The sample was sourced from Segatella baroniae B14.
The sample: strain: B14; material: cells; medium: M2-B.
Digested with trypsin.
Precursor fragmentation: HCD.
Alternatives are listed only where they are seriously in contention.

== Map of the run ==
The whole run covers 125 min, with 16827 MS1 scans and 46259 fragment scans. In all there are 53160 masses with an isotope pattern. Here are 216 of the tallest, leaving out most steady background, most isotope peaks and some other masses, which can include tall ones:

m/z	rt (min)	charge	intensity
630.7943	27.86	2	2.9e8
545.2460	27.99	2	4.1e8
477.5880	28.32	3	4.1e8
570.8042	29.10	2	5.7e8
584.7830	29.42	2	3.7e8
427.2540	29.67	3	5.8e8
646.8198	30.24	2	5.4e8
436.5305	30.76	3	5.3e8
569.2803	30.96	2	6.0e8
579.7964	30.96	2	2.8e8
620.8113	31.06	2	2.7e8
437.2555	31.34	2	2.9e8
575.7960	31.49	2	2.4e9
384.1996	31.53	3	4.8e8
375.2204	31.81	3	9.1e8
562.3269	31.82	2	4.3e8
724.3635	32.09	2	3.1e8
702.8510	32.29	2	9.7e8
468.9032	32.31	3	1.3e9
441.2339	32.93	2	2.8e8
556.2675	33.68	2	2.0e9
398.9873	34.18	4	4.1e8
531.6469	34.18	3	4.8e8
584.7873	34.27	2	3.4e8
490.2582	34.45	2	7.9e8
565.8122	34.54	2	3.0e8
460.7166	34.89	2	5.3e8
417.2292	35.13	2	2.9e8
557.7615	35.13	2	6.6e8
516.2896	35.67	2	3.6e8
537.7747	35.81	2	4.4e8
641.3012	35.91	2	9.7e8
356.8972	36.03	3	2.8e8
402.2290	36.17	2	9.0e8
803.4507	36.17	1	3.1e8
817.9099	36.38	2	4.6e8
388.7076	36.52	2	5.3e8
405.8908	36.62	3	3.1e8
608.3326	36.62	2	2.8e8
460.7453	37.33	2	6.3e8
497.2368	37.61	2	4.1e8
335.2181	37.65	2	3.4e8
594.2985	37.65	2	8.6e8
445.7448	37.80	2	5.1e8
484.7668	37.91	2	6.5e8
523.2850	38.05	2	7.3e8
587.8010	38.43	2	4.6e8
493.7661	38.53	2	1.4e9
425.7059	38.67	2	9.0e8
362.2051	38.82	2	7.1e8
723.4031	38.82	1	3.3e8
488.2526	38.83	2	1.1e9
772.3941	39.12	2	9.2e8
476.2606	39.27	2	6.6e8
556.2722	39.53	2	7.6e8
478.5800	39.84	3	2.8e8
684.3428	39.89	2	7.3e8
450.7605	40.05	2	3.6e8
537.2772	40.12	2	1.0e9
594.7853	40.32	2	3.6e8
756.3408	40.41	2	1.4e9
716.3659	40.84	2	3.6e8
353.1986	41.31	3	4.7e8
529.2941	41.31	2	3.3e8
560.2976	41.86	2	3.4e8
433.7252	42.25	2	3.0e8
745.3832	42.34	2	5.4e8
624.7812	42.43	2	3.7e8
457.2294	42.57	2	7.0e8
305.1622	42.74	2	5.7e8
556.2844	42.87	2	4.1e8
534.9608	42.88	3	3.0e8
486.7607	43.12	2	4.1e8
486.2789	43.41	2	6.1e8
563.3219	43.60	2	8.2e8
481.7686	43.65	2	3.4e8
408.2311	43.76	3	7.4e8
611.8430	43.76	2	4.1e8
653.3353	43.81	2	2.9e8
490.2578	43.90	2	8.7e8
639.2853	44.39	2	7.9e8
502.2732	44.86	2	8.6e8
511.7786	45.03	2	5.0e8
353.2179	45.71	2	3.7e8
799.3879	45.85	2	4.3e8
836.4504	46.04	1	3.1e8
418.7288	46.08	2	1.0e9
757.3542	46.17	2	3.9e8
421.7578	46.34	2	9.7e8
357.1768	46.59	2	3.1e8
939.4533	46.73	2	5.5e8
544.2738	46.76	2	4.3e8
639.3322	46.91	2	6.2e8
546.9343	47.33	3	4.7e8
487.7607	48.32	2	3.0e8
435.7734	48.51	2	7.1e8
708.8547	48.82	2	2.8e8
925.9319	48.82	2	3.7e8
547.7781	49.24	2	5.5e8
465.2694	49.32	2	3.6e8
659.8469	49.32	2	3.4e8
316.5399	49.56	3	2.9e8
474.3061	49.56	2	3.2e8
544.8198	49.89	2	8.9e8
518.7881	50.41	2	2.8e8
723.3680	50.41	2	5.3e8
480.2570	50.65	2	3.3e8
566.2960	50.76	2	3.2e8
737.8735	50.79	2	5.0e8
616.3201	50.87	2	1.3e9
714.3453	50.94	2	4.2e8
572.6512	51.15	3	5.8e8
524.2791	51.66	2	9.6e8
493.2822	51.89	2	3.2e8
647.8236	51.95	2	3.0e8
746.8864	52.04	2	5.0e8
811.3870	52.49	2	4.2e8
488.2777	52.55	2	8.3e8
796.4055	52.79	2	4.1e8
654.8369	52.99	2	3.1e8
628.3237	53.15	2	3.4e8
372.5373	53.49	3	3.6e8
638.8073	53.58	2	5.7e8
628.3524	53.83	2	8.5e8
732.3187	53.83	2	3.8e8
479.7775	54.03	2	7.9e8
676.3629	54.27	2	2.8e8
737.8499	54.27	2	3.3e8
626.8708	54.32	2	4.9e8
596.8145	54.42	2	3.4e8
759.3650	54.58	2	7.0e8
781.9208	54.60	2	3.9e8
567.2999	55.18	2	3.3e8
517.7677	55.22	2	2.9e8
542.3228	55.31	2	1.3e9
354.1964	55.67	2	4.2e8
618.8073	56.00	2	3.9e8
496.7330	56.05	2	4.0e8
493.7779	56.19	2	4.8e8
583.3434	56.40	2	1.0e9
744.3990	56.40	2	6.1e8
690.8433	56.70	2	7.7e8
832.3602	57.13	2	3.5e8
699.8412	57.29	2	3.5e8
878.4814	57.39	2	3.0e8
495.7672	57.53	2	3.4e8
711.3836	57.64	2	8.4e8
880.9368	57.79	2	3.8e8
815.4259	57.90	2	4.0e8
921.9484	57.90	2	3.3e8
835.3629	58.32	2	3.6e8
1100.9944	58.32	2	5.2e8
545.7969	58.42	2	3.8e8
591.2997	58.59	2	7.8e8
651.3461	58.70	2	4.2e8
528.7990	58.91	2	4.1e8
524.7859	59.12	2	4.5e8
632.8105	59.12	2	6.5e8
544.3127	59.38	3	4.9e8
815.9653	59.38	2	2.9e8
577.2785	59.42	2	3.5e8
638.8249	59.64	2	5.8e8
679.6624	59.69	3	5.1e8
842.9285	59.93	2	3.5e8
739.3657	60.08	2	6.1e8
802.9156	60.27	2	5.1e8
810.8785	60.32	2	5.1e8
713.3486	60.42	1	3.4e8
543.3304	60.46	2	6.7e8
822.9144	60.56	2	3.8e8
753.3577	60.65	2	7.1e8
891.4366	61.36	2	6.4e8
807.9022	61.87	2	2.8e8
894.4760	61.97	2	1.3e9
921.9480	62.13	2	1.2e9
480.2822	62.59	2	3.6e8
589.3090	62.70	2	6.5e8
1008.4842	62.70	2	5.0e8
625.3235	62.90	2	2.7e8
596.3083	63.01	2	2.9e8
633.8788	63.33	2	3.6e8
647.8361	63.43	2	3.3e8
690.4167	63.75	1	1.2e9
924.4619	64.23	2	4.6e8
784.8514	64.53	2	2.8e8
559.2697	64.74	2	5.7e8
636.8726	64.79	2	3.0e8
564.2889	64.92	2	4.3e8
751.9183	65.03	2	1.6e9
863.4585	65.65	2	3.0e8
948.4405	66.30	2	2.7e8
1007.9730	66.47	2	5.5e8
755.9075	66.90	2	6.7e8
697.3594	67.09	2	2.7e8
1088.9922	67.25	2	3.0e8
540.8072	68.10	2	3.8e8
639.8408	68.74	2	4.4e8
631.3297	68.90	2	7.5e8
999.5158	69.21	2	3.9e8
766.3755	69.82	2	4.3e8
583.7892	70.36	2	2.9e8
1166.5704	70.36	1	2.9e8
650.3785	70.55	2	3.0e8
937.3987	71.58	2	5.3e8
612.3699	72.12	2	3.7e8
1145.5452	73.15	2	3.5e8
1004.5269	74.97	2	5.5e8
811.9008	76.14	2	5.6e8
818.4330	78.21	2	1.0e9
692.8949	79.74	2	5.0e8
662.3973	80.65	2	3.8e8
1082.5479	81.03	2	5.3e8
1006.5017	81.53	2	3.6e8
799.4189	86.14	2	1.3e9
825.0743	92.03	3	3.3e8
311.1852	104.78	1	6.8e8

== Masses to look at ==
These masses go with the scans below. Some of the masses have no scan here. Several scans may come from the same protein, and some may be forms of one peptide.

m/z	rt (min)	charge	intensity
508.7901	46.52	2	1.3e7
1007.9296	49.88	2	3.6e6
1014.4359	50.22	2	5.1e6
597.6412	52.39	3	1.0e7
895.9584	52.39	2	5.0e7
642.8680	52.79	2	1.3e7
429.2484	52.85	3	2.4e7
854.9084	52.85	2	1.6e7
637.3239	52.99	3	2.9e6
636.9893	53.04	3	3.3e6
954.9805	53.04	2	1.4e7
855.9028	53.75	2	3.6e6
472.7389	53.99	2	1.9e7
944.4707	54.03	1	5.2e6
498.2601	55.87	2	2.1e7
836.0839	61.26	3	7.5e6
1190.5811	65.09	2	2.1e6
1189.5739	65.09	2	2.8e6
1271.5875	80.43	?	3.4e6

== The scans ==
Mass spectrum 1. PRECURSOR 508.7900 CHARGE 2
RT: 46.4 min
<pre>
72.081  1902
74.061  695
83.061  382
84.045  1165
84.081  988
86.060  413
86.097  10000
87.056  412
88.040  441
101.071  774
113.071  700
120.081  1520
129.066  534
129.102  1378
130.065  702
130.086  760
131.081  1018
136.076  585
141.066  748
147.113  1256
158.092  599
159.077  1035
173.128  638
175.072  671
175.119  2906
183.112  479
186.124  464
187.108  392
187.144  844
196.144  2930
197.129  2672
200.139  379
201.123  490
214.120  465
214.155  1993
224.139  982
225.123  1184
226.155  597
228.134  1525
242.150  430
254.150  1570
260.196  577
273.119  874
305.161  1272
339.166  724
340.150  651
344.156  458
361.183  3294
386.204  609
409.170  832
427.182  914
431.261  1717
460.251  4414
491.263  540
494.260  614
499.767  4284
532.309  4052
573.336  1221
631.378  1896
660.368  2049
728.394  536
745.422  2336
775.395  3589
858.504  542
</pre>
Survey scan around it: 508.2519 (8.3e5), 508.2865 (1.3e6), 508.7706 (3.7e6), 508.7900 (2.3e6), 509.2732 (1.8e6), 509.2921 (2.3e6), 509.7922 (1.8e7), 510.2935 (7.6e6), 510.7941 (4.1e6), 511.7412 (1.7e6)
Ranked matches: {"GTLNVTGNLK": "99%"}
Peak annotations:
y1	147.113
y2	260.196
y4	431.261
y5	532.309
y6	631.378
y7	745.422
y8	858.504
b2	159.077
b4	386.204
y1-H2O	129.102
y1-NH3	130.086
y7-NH3	728.394
b2-H2O	141.066
b3-H2O	254.150
a2	131.081
internal-TGN	273.119
Imm-V	72.081
Imm-T	74.061
Imm-K-NH3	84.081
Imm-L/I	86.097
Imm-N	87.056

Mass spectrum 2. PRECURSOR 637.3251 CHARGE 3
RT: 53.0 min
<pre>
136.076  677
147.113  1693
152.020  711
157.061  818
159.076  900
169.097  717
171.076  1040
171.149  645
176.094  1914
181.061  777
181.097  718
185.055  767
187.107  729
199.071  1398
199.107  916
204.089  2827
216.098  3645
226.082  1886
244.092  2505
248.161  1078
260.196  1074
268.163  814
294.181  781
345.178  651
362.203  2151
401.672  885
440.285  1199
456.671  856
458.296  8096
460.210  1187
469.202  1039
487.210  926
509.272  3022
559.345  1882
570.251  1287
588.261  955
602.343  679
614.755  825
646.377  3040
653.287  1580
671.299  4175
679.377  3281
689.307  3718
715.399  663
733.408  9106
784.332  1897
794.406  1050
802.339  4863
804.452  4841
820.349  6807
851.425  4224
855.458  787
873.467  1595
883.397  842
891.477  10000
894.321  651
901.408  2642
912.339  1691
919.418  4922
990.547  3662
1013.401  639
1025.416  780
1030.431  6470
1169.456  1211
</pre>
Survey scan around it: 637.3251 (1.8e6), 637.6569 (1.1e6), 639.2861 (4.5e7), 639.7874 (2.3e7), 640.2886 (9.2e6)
Ranked matches: {"TPSSGGTTMVVSASSTPTLK at M+1": "98%"}
Peak annotations:
y1	147.113
y2	260.196
y4	458.296
y5	559.345
y6	646.377
y7	733.408
y8	804.452
y9	891.477
y10	990.547
b2	199.107
b6	487.210
b7	588.261
b8	689.307
b9	820.349
b10	919.418
y4-H2O	440.285
y7-H2O	715.399
y9-H2O	873.467
b2-H2O	181.097
b6-H2O	469.202
b7-H2O	570.251
b8-H2O	671.299
b9-H2O	802.339
b10-H2O	901.408
internal-GT	159.076
internal-VS-H2O	169.097
internal-VS	187.107
internal-GGT	216.098
internal-VSAS	345.178

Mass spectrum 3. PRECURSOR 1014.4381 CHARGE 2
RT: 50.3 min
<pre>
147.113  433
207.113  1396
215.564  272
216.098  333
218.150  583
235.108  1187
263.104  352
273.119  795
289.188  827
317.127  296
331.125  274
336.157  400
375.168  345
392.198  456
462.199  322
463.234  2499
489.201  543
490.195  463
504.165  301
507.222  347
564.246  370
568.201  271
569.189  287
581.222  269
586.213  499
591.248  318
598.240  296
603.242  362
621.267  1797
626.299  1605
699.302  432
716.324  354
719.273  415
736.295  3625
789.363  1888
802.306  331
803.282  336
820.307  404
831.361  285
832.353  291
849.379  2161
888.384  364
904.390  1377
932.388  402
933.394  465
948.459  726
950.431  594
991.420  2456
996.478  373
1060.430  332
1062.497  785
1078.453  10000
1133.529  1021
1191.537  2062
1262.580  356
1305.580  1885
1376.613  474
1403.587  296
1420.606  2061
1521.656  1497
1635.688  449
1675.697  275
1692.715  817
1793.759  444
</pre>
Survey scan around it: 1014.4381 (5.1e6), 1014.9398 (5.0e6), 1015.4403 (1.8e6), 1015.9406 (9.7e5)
Ranked matches: {"AYTGNTDNISSDYYC[Propionamide]AAK": "75%"}
Peak annotations:
y1	147.113
y2	218.150
y3	289.188
y4	463.234
y5	626.299
y6	789.363
y7	904.390
y8	991.420
y9	1078.453
y10	1191.537
y11	1305.580
y12	1420.606
y13	1521.656
y14	1635.688
y15	1692.715
y16	1793.759
b2	235.108
b3	336.157
b5	507.222
b9	950.431
y12-NH3	1403.587
y15-NH3	1675.697
y16-H2O(2+)	888.384
b4-H2O	375.168
b5-NH3	490.195
b6-NH3	591.248
b8-NH3	820.307
b9-NH3	933.394
a2	207.113
internal-NT	216.098
internal-TGN	273.119
internal-C[Propionamide]AA	317.127
internal-NTD	331.125

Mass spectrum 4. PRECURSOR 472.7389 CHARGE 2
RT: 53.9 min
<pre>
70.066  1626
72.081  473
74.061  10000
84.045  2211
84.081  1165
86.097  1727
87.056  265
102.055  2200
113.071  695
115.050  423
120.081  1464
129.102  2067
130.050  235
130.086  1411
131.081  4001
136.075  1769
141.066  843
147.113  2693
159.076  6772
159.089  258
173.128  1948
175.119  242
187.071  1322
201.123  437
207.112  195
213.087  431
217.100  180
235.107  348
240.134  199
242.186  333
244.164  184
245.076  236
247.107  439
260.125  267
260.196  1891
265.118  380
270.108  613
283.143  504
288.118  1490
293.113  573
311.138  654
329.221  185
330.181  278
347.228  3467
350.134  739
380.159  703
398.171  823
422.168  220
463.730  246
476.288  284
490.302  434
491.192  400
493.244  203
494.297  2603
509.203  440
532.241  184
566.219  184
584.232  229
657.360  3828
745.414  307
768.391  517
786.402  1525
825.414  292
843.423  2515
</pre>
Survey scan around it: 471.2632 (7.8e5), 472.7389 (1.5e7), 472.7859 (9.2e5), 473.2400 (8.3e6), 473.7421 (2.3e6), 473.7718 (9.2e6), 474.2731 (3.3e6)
Ranked matches: {"TGEYFSLK": "99%"}
Peak annotations:
y1	147.113
y2	260.196
y3	347.228
y4	494.297
y5	657.360
y6	786.402
y7	843.423
b2	159.076
b3	288.118
y1-H2O	129.102
y1-NH3	130.086
y2-H2O	242.186
y3-H2O	329.221
y4-H2O	476.288
y6-H2O	768.391
y7-H2O	825.414
b2-H2O	141.066
b3-H2O	270.108
a1	74.061
a2	131.081
a3	260.125
p-H2O(2+)	463.730
internal-SL-CO	173.128
internal-GE	187.071
internal-SL	201.123
internal-FS-CO	207.112
internal-FS	235.107
internal-EY-CO	265.118
internal-YF-CO	283.143
internal-EY	293.113
internal-YF	311.138
internal-GEY	350.134
internal-YFS-H2O	380.159
internal-YFS	398.171
Imm-E-H2O	84.045
Imm-K-NH3	84.081
Imm-L/I	86.097
Imm-E	102.055
Imm-F	120.081
Imm-Y	136.075

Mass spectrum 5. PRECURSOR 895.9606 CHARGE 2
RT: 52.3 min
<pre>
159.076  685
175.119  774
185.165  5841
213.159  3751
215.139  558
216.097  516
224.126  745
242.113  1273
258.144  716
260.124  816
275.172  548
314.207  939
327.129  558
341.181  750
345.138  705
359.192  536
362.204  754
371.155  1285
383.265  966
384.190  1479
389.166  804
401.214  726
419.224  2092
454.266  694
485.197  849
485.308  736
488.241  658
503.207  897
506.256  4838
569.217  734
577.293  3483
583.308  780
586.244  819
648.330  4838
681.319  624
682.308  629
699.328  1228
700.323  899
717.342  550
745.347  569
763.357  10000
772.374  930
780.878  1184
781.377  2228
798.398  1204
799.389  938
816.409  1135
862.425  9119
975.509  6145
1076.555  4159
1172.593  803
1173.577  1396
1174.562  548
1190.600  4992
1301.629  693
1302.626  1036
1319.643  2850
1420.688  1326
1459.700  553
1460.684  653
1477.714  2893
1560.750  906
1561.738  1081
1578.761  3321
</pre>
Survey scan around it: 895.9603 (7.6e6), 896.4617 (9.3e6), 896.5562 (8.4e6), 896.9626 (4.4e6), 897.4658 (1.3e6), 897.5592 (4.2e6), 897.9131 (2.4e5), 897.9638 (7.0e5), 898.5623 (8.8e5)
Ranked matches: {"VITGTENTLVDAASGSQK": "99%"}
Peak annotations:
y2	275.172
y3	362.204
y4	419.224
y5	506.256
y6	577.293
y7	648.330
y8	763.357
y9	862.425
y10	975.509
y11	1076.555
y12	1190.600
y13	1319.643
y14	1420.688
y15	1477.714
y16	1578.761
b2	213.159
b3	314.207
b8	816.409
y2-NH3	258.144
y4-H2O	401.214
y5-H2O	488.241
y8-H2O	745.347
y12-H2O	1172.593
y12-NH3	1173.577
y13-H2O	1301.629
y13-NH3	1302.626
y15-H2O	1459.700
y15-NH3	1460.684
y16-H2O	1560.750
y16-NH3	1561.738
y16-H2O(2+)	780.878
y16-NH3(2+)	781.377
b5-H2O	454.266
b6-H2O	583.308
b8-H2O	798.398
b8-NH3	799.389
a2	185.165
internal-TG	159.076
internal-IT	215.139
internal-NT	216.097
internal-TGT-H2O	242.113
internal-TGT	260.124
internal-TEN-H2O	327.129
internal-TEN	345.138
internal-TGTE	389.166

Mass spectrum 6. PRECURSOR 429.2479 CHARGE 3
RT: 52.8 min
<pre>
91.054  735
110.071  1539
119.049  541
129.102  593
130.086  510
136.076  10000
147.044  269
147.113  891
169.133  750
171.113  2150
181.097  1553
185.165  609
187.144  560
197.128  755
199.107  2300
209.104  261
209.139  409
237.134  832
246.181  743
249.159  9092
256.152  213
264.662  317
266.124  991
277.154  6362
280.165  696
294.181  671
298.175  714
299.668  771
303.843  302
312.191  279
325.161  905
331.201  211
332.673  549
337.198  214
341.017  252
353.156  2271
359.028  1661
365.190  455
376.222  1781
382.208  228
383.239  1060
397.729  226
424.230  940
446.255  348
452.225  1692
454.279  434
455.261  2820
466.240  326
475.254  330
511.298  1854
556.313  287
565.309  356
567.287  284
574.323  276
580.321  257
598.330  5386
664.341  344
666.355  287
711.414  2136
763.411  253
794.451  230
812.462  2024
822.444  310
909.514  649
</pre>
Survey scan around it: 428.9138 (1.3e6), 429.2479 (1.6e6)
Ranked matches: {"YIVPTISGAHVK at M+1": "99%"}
Peak annotations:
y1	147.113
y2	246.181
y3	383.239
y4	454.279
y5	511.298
y5(2+)	256.152
y6	598.330
y6(2+)	299.668
y7	711.414
y8	812.462
y9	909.514
y9(2+)	455.261
y9(3+)	303.843
b2	277.154
b3	376.222
b5	574.323
y1-H2O	129.102
y1-NH3	130.086
y6-H2O	580.321
y8-H2O	794.451
y8-H2O(2+)	397.729
y9-H2O(2+)	446.255
b5-H2O	556.313
a2	249.159
internal-VP-CO	169.133
internal-PT-CO	171.113
internal-PT-H2O	181.097
internal-VP	197.128
internal-PT	199.107
internal-AH	209.104
internal-HV-CO	209.139
internal-HV	237.134
internal-GAH	266.124
internal-VPT-H2O	280.165
internal-PTI-H2O	294.181
internal-VPT	298.175
internal-PTI	312.191
internal-SGAH	353.156
internal-GAHV	365.190
Imm-H	110.071
Imm-Y	136.076

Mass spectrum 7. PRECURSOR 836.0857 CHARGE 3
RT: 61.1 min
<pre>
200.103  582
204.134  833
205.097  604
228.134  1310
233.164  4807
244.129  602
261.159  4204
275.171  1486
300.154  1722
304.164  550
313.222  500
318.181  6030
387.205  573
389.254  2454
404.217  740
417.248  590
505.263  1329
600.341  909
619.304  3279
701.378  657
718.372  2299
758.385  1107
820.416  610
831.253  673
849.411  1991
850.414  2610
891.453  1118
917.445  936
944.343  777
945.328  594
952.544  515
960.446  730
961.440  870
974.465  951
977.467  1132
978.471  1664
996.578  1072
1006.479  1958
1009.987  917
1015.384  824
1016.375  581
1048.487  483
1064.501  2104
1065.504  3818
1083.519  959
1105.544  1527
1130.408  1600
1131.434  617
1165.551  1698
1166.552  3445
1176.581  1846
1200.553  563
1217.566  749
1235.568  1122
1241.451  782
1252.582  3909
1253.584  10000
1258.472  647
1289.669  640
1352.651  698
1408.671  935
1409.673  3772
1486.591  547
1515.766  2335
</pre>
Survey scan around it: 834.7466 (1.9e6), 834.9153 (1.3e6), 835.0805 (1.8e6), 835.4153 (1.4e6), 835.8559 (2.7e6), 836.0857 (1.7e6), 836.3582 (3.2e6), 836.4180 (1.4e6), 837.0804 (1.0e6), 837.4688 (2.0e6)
Ranked matches: {"GGLIFANGSSSPELAVDANSESQKK": "99%"}
Peak annotations:
y7	820.416
y8	891.453
y9	1006.479
y10	1105.544
y11	1176.581
y12	1289.669
y14	1515.766
y14(2+)	758.385
y18(2+)	917.445
y19(2+)	974.465
y20(2+)	1009.987
y21(2+)	1083.519
b3	228.134
b13-NH3	1200.553
Another precursor seems to contribute: LFGVSTSQMVNTEAGK/2 at m/z 834.92, with y2 204.134, b2 261.159, y3 275.171, b3 318.181, y4 404.217, b4 417.248, y5 505.263, y6 619.304, y7 718.372, y8 849.411, y9 977.467, y10 1064.501, y11 1165.551, y12 1252.582, y14 1408.671

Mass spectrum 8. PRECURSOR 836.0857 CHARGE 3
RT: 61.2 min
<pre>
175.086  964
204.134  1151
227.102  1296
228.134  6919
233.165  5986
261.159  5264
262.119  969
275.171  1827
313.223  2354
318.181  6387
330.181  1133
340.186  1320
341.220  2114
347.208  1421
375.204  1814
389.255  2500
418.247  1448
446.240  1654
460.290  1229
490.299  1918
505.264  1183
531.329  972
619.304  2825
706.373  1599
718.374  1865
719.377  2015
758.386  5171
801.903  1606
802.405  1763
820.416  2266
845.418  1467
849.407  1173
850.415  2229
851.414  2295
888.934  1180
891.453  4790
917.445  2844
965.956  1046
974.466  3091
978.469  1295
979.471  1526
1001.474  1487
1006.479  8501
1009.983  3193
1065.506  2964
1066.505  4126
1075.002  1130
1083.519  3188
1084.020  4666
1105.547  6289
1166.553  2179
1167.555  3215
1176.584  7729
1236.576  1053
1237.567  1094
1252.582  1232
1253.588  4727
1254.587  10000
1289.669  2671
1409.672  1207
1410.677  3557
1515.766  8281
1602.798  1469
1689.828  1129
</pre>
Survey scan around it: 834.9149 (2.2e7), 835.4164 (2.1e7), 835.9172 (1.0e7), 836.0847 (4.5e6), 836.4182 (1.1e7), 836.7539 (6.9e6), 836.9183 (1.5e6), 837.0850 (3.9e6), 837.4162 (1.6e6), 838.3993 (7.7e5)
The same precursor as scan 7 and at about the same time. Recurring here: scan 7's y11, y12, y14, y14(2+), y18(2+), y19(2+), y20(2+) and y21(2+).
Ranked matches: {"GGLIFANGSSSPELAVDANSESQKK": "99%"}
Peak annotations:
y4	490.299
y6	706.373
y7	820.416
y8	891.453
y9	1006.479
y10	1105.547
y11	1176.584
y12	1289.669
y14	1515.766
y14(2+)	758.386
y15	1602.798
y15(2+)	801.903
y16	1689.828
y16(2+)	845.418
y17(2+)	888.934
y18(2+)	917.445
y19(2+)	974.466
y20(2+)	1009.983
y21(2+)	1083.519
b3	228.134
b4	341.220
y7-H2O	802.405
y19-NH3(2+)	965.956
y20-NH3(2+)	1001.474
y21-NH3(2+)	1075.002
a4	313.223
internal-PE	227.102
internal-PEL	340.186
internal-IFAN	446.240
y21(2+) isotope	1084.020
Another precursor seems to contribute: LFGVSTSQMVNTEAGK/2 at m/z 834.92, with y2 204.134, b2 261.159, y3 275.171, b3 318.181, y5 505.264, y6 619.304, y7 718.374, y12 1252.582

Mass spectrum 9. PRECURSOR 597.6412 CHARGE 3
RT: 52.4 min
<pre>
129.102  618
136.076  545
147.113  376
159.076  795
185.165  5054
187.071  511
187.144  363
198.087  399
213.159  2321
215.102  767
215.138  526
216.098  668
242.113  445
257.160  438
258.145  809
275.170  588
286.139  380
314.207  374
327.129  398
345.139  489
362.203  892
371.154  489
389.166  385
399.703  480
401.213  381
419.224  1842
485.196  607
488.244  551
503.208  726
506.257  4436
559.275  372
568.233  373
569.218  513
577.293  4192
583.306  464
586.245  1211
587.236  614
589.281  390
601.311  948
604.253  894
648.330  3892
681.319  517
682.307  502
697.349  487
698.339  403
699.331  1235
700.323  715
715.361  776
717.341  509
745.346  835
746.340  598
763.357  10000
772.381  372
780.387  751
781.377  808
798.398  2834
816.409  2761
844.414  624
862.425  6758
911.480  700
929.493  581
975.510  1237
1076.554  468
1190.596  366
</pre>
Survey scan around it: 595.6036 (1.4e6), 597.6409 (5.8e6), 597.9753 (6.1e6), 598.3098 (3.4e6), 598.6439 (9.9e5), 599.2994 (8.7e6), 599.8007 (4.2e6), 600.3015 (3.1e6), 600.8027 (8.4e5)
The same neutral mass as scan 5, in a different charge state and at about the same time. Shared peaks include scan 5's y5, y6, y7, y8, y9, y10, y11 and y12.
Ranked matches: {"VITGTENTLVDAASGSQK": "99%"}
Peak annotations:
y1	147.113
y2	275.170
y3	362.203
y4	419.224
y5	506.257
y6	577.293
y7	648.330
y8	763.357
y9	862.425
y10	975.510
y11	1076.554
y12	1190.596
b2	213.159
b3	314.207
b7	715.361
b8	816.409
b9	929.493
y1-H2O	129.102
y2-H2O	257.160
y2-NH3	258.145
y4-H2O	401.213
y5-H2O	488.244
y8-H2O	745.346
y9-H2O	844.414
y16-NH3(2+)	781.377
b6-H2O	583.306
b7-H2O	697.349
b7-NH3	698.339
b8-H2O	798.398
b9-H2O	911.480
a2	185.165
internal-TG	159.076
internal-DA	187.071
internal-IT-CO	187.144
internal-NT-H2O	198.087
internal-VD	215.102
internal-IT	215.138
internal-NT	216.098
internal-VDA	286.139
internal-TEN-H2O	327.129
internal-TEN	345.139
internal-TGTE	389.166

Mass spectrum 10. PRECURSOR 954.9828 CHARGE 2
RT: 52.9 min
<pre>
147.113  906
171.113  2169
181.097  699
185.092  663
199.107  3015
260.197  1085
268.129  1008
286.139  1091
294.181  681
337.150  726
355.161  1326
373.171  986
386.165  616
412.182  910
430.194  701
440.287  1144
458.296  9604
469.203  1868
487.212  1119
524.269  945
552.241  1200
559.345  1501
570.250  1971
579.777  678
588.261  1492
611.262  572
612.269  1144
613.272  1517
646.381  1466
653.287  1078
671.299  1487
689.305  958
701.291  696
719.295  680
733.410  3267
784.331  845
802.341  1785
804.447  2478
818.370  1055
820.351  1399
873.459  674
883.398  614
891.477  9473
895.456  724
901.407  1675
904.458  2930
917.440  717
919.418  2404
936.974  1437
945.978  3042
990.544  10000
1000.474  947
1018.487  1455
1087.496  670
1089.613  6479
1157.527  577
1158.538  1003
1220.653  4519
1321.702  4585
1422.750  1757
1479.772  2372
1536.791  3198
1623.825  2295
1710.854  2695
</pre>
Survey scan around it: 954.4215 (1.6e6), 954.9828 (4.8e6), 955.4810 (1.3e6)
Ranked matches: {"TPSSGGTTMVVSASSTPTLK": "99%"}
Peak annotations:
y1	147.113
y2	260.197
y4	458.296
y5	559.345
y6	646.381
y7	733.410
y8	804.447
y9	891.477
y10	990.544
y11	1089.613
y12	1220.653
y13	1321.702
y14	1422.750
y15	1479.772
y16	1536.791
y17	1623.825
y18	1710.854
y19(2+)	904.458
b2	199.107
b3	286.139
b4	373.171
b5	430.194
b6	487.212
b7	588.261
b8	689.305
b9	820.351
b10	919.418
b11	1018.487
y4-H2O	440.287
y9-H2O	873.459
y19-H2O(2+)	895.456
b2-H2O	181.097
b3-H2O	268.129
b4-H2O	355.161
b5-H2O	412.182
b6-H2O	469.203
b7-H2O	570.250
b8-H2O	671.299
b9-H2O	802.341
b10-H2O	901.407
b11-H2O	1000.474
b13-H2O	1158.538
a2	171.113
p-H2O(2+)	945.978
internal-PS	185.092
internal-PSSGG	386.165

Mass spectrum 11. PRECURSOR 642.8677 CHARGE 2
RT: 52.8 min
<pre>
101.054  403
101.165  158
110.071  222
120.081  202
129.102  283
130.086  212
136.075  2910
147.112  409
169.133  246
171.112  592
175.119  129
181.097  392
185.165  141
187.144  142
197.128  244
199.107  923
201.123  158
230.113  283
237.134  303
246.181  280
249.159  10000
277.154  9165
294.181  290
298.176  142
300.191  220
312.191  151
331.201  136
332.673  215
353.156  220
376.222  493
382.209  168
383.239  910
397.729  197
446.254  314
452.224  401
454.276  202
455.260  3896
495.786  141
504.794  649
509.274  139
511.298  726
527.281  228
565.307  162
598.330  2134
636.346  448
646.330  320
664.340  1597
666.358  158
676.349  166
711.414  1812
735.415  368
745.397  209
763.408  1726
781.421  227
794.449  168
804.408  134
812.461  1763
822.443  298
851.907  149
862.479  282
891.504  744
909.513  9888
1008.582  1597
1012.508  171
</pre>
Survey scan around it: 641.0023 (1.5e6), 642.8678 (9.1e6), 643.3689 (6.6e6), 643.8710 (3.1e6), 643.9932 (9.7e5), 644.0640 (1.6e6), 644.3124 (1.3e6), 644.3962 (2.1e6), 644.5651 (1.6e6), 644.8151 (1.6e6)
Ranked matches: {"YIVPTISGAHVK": "99%"}
Peak annotations:
y1	147.112
y2	246.181
y3	383.239
y4	454.276
y5	511.298
y6	598.330
y7	711.414
y8	812.461
y9	909.513
y9(2+)	455.260
y10	1008.582
y10(2+)	504.794
b2	277.154
b3	376.222
y1-H2O	129.102
y1-NH3	130.086
y8-H2O	794.449
y8-H2O(2+)	397.729
y9-H2O	891.504
y9-H2O(2+)	446.254
y10-H2O(2+)	495.786
a2	249.159
internal-VP-CO	169.133
internal-PT-CO	171.112
internal-PT-H2O	181.097
internal-VP	197.128
internal-PT	199.107
internal-IS	201.123
internal-HV	237.134
internal-PTI-H2O	294.181
internal-VPT	298.176
internal-PTI	312.191
internal-SGAH	353.156
internal-PTISGA	527.281
Imm-H	110.071
Imm-Y	136.075

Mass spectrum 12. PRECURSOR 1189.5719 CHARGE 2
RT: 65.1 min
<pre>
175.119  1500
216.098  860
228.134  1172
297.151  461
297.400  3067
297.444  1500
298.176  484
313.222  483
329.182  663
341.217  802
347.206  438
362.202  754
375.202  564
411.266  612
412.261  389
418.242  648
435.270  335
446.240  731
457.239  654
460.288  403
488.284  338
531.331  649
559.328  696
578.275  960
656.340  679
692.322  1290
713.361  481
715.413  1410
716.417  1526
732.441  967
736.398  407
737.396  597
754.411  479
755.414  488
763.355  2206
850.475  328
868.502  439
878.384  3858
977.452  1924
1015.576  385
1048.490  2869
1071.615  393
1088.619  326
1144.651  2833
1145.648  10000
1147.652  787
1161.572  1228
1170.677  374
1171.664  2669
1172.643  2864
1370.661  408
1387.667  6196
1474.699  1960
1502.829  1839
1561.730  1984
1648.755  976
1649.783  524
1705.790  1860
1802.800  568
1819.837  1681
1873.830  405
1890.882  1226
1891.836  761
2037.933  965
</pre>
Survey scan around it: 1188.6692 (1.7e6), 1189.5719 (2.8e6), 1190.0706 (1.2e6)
Against scan 7, this peptide measures about 128.11 Da lighter. Recurring here: that scan's b3. Shifted by that mass: that scan's y7 to 692.322 (y6 here), y8 to 763.355 (y7 here), y9 to 878.384 (y8 here), y10 to 977.452 (y9 here), y11 to 1048.490 (y10 here).
Ranked matches: {"GGLIFANGSSSPELAVDANSESQK": "99%"}
Peak annotations:
y3	362.202
y5	578.275
y6	692.322
y7	763.355
y8	878.384
y9	977.452
y10	1048.490
y11	1161.572
y13	1387.667
y14	1474.699
y15	1561.730
y16	1648.755
y17	1705.790
y18	1819.837
y19	1890.882
y20	2037.933
b3	228.134
b4	341.217
b5	488.284
b6	559.328
y18-NH3	1802.800
y19-NH3	1873.830
b7-NH3	656.340
b8-NH3	713.361
a4	313.222
a5	460.288
a6	531.331
internal-SQ	216.098
internal-IFAN	446.240

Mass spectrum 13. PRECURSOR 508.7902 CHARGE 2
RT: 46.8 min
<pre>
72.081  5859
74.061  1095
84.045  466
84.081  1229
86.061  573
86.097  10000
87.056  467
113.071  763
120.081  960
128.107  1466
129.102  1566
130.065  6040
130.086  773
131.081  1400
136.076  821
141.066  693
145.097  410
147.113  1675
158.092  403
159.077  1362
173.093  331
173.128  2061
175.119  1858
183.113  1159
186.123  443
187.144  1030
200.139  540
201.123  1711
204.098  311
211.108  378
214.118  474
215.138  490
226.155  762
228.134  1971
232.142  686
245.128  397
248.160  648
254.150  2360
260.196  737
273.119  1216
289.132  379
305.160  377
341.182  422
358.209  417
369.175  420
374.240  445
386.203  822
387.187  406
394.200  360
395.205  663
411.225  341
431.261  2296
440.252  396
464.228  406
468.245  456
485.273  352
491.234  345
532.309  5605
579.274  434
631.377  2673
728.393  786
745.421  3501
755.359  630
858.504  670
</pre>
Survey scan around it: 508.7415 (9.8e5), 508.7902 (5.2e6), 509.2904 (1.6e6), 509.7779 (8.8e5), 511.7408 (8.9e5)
The same precursor as scan 1 and at about the same time. Recurring here: that scan's b4, y1, y2, y4, y5, y6, y7 and y8.
Ranked matches: {"GTLNVTGNLK": "99%"}
Peak annotations:
y1	147.113
y2	260.196
y3	374.240
y4	431.261
y5	532.309
y6	631.377
y7	745.421
y8	858.504
b2	159.077
b4	386.203
b5	485.273
y1-H2O	129.102
y1-NH3	130.086
y7-NH3	728.393
b2-H2O	141.066
b3-H2O	254.150
b4-NH3	369.175
b5-NH3	468.245
a2	131.081
a4	358.209
internal-VT-CO	173.128
internal-VT-H2O	183.113
internal-NV-CO	186.123
internal-TL-CO	187.144
internal-LN-CO	200.139
internal-VT	201.123
internal-NV	214.118
internal-TL	215.138
internal-LN	228.134
internal-TGN	273.119
Imm-V	72.081
Imm-T	74.061
Imm-K-NH3	84.081
Imm-L/I	86.097
Imm-N	87.056

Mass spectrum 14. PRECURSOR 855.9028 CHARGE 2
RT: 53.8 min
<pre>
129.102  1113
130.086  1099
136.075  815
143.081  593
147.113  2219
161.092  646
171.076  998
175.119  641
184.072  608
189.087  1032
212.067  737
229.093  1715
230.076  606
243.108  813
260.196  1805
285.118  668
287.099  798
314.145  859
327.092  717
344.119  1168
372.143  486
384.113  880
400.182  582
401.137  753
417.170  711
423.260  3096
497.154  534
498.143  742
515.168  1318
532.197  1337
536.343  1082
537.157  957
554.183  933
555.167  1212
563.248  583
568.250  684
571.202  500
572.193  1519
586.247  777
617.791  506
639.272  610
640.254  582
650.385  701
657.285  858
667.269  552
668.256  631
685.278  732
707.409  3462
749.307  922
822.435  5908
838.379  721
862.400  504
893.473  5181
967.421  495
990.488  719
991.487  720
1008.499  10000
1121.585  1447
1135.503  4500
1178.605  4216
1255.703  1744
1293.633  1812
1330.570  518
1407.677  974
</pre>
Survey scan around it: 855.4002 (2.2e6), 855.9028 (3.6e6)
Ranked matches: {"STNNDGIDAN[Deamidated]GNLYIK at M+1": "90%"}
Peak annotations:
y1	147.113
y2	260.196
y3	423.260
y4	536.343
y5	650.385
y6	707.409
y7	822.435
y8	893.473
y9	1008.499
y10	1121.585
y11	1178.605
y12	1293.633
y13	1407.677
b2	189.087
b4	417.170
b5	532.197
y1-H2O	129.102
y1-NH3	130.086
y9-H2O	990.488
b2-H2O	171.076
b3-H2O	285.118
b5-NH3	515.168
b6-NH3	572.193
b7-NH3	685.278
a2	161.092
internal-NN	229.093
internal-ND	230.076
internal-NDG	287.099
internal-NND	344.119
internal-NDGI	400.182
Imm-Y	136.075
y9-H2O isotope	991.487

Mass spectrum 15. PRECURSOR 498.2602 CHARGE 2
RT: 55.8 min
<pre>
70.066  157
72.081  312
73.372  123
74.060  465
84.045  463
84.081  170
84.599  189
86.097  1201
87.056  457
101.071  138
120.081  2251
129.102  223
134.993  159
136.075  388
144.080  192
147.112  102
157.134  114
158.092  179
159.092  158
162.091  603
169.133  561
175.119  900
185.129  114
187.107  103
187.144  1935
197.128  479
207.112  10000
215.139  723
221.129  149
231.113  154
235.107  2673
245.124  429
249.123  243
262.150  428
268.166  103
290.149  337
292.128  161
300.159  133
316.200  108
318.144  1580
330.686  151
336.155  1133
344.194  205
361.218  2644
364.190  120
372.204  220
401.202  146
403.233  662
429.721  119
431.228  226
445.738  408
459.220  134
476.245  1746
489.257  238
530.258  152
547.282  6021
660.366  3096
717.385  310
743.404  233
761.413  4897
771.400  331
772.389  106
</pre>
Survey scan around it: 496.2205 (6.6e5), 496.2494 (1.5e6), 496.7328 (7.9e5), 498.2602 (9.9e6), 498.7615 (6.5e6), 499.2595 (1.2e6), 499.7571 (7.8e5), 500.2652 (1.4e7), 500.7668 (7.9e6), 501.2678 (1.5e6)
Ranked matches: {"SFTLADVSR": "99%"}
Peak annotations:
y1	175.119
y2	262.150
y3	361.218
y4	476.245
y5	547.282
y6	660.366
y6(2+)	330.686
y7	761.413
b2	235.107
b3	336.155
y1-NH3	158.092
y2-NH3	245.124
y3-NH3	344.194
y4-NH3	459.220
y5-NH3	530.258
y7-H2O	743.404
y7-H2O(2+)	372.204
y8-H2O(2+)	445.738
b3-H2O	318.144
b4-H2O	431.228
a2	207.112
p-H2O(2+)	489.257
internal-LA-CO	157.134
internal-LA	185.129
internal-VS	187.107
internal-TL-CO	187.144
internal-TL-H2O	197.128
internal-TL	215.139
internal-FT-CO	221.129
internal-FT-H2O	231.113
internal-FT	249.123
internal-TLAD	401.202
Imm-V	72.081
Imm-T	74.060
Imm-L/I	86.097
Imm-F	120.081

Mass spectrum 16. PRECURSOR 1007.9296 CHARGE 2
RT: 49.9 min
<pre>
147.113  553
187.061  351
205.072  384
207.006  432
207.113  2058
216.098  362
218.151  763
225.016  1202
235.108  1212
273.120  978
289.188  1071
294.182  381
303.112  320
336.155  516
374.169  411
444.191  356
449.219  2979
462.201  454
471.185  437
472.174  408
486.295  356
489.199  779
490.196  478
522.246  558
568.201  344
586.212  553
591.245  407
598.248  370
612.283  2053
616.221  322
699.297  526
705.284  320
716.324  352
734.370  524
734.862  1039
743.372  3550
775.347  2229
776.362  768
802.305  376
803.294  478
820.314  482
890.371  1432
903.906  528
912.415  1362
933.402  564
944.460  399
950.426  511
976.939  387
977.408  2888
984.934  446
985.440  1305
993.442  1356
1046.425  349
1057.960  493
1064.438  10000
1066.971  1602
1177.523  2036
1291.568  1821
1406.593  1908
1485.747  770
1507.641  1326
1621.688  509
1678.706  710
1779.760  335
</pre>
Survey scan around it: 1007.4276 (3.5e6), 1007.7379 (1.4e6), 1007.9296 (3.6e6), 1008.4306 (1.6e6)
Ranked matches: {"AYTGNTDNISSDYYC[Carbamidomethyl]AAK at M+1": "99%"}
Peak annotations:
y1	147.113
y2	218.151
y3	289.188
y4	449.219
y5	612.283
y6	775.347
y7	890.371
y8	977.408
y9	1064.438
y10	1177.523
y11	1291.568
y12	1406.593
y13	1507.641
y14	1621.688
y15	1678.706
y16	1779.760
b2	235.108
b3	336.155
b9	950.426
y9-H2O	1046.425
b5-NH3	490.196
b6-NH3	591.245
b7-H2O	705.284
b8-NH3	820.314
b9-NH3	933.402
a2	207.113
internal-NT	216.098
internal-TGN	273.120
internal-C[Carbamidomethyl]AA	303.112
internal-TGNT	374.169

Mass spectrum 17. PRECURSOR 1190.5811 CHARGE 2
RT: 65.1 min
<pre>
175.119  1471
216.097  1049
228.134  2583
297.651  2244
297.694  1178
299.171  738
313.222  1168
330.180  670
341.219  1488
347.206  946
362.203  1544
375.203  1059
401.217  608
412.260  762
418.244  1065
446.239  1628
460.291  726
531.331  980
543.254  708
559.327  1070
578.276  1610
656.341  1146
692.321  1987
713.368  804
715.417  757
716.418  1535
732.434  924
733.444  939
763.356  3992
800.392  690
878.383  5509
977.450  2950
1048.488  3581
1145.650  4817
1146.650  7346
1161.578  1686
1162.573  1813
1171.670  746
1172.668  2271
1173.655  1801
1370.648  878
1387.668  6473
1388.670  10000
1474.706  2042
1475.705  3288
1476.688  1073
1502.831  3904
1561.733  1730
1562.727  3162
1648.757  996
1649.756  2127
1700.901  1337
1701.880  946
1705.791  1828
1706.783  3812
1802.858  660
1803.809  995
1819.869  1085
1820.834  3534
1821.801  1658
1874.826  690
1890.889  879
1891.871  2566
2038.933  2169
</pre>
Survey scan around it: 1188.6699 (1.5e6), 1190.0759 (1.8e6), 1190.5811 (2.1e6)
Ranked matches: {"GGLIFAN[Deamidated]GSSSPELAVDANSESQK at M+1": "85%"}
Peak annotations:
y3	362.203
y5	578.276
y6	692.321
y7	763.356
y8	878.383
y9	977.450
y10	1048.488
y11	1161.578
y13	1387.668
y14	1474.706
y15	1561.733
y16	1648.757
y17	1705.791
y18	1820.834
y19	1891.871
y20	2038.933
b3	228.134
b4	341.219
b6	559.327
y13-NH3	1370.648
y18-NH3	1803.809
y19-NH3	1874.826
b7-H2O	656.341
b8-H2O	713.368
b9-H2O	800.392
a4	313.222
a6	531.331
internal-SQ	216.097
y11 isotope	1162.573
y13 isotope	1388.670
y14 isotope	1475.705
y15 isotope	1562.727
y16 isotope	1649.756
y17 isotope	1706.783

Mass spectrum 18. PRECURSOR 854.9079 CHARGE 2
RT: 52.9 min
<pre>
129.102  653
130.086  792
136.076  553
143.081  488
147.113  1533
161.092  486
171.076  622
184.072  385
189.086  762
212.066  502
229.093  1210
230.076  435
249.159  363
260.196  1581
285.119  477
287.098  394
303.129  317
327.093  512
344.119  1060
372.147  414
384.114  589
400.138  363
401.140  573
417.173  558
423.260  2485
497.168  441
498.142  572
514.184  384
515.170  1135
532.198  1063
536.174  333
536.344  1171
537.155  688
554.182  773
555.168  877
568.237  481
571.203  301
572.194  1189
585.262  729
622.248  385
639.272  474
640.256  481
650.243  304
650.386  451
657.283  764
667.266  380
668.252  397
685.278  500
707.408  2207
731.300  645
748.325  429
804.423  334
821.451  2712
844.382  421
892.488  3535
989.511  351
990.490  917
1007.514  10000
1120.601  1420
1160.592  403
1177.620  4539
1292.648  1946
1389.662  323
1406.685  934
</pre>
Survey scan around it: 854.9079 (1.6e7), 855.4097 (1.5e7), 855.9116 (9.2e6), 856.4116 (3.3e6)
Ranked matches: {"STNNDGIDANGNLYIK": "99%"}
Peak annotations:
y1	147.113
y2	260.196
y3	423.260
y4	536.344
y5	650.386
y6	707.408
y7	821.451
y8	892.488
y9	1007.514
y10	1120.601
y11	1177.620
y12	1292.648
y13	1406.685
b2	189.086
b3	303.129
b4	417.173
b5	532.198
y1-H2O	129.102
y1-NH3	130.086
y7-NH3	804.423
y9-H2O	989.511
y9-NH3	990.490
y11-NH3	1160.592
y13-NH3	1389.662
b2-H2O	171.076
b3-H2O	285.119
b5-H2O	514.184
b5-NH3	515.170
b6-NH3	572.194
b7-NH3	685.278
a2	161.092
internal-NN	229.093
internal-ND	230.076
internal-NDG	287.098
internal-NND	344.119
internal-NNDG	401.140
Imm-Y	136.076

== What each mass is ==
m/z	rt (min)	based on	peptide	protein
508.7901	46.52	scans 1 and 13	GTLNVTGNLK	Carbohydrate-binding domain-containing protein (D8DV89)
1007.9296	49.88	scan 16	AYTGNTDNISSDYYC[Carbamidomethyl]AAK at M+1	Carbohydrate-binding domain-containing protein (D8DV89)
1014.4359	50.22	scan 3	AYTGNTDNISSDYYC[Propionamide]AAK (uncertain)	Carbohydrate-binding domain-containing protein (D8DV89), if the peptide is right
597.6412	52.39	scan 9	VITGTENTLVDAASGSQK	Carbohydrate-binding domain-containing protein (D8DV89)
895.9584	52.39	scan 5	VITGTENTLVDAASGSQK	Carbohydrate-binding domain-containing protein (D8DV89)
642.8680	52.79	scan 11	YIVPTISGAHVK	Carbohydrate-binding domain-containing protein (D8DV89)
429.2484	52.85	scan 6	YIVPTISGAHVK at M+1	Carbohydrate-binding domain-containing protein (D8DV89)
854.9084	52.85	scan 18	STNNDGIDANGNLYIK	Carbohydrate-binding domain-containing protein (D8DV89)
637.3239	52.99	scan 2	TPSSGGTTMVVSASSTPTLK at M+1	Carbohydrate-binding domain-containing protein (D8DV89)
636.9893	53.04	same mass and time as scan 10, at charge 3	TPSSGGTTMVVSASSTPTLK	Carbohydrate-binding domain-containing protein (D8DV89)
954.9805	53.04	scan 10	TPSSGGTTMVVSASSTPTLK	Carbohydrate-binding domain-containing protein (D8DV89)
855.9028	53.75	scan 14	STNNDGIDAN[Deamidated]GNLYIK at M+1	Carbohydrate-binding domain-containing protein (D8DV89)
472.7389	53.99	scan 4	TGEYFSLK	Carbohydrate-binding domain-containing protein (D8DV89)
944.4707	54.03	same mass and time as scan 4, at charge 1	TGEYFSLK	Carbohydrate-binding domain-containing protein (D8DV89)
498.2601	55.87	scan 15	SFTLADVSR	Carbohydrate-binding domain-containing protein (D8DV89)
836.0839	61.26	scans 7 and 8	GGLIFANGSSSPELAVDANSESQKK	Carbohydrate-binding domain-containing protein (D8DV89)
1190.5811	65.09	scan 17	GGLIFAN[Deamidated]GSSSPELAVDANSESQK at M+1	Carbohydrate-binding domain-containing protein (D8DV89)
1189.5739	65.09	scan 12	GGLIFANGSSSPELAVDANSESQK	Carbohydrate-binding domain-containing protein (D8DV89)
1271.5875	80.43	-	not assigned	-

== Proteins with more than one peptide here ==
- Scans 1, 2, 4, 5, 6, 7, 8, 9, 10, 11, 12, 13, 14, 15, 16, 17 and 18: 10 peptides of Carbohydrate-binding domain-containing protein (PBR_1705, D8DV89, Segatella baroniae). These scans cover residues 24-32, 65-76, 144-161, 176-185, 190-197, 346-363, 435-475 and 524-543 of its 595 residues. Scan 3 may belong here too.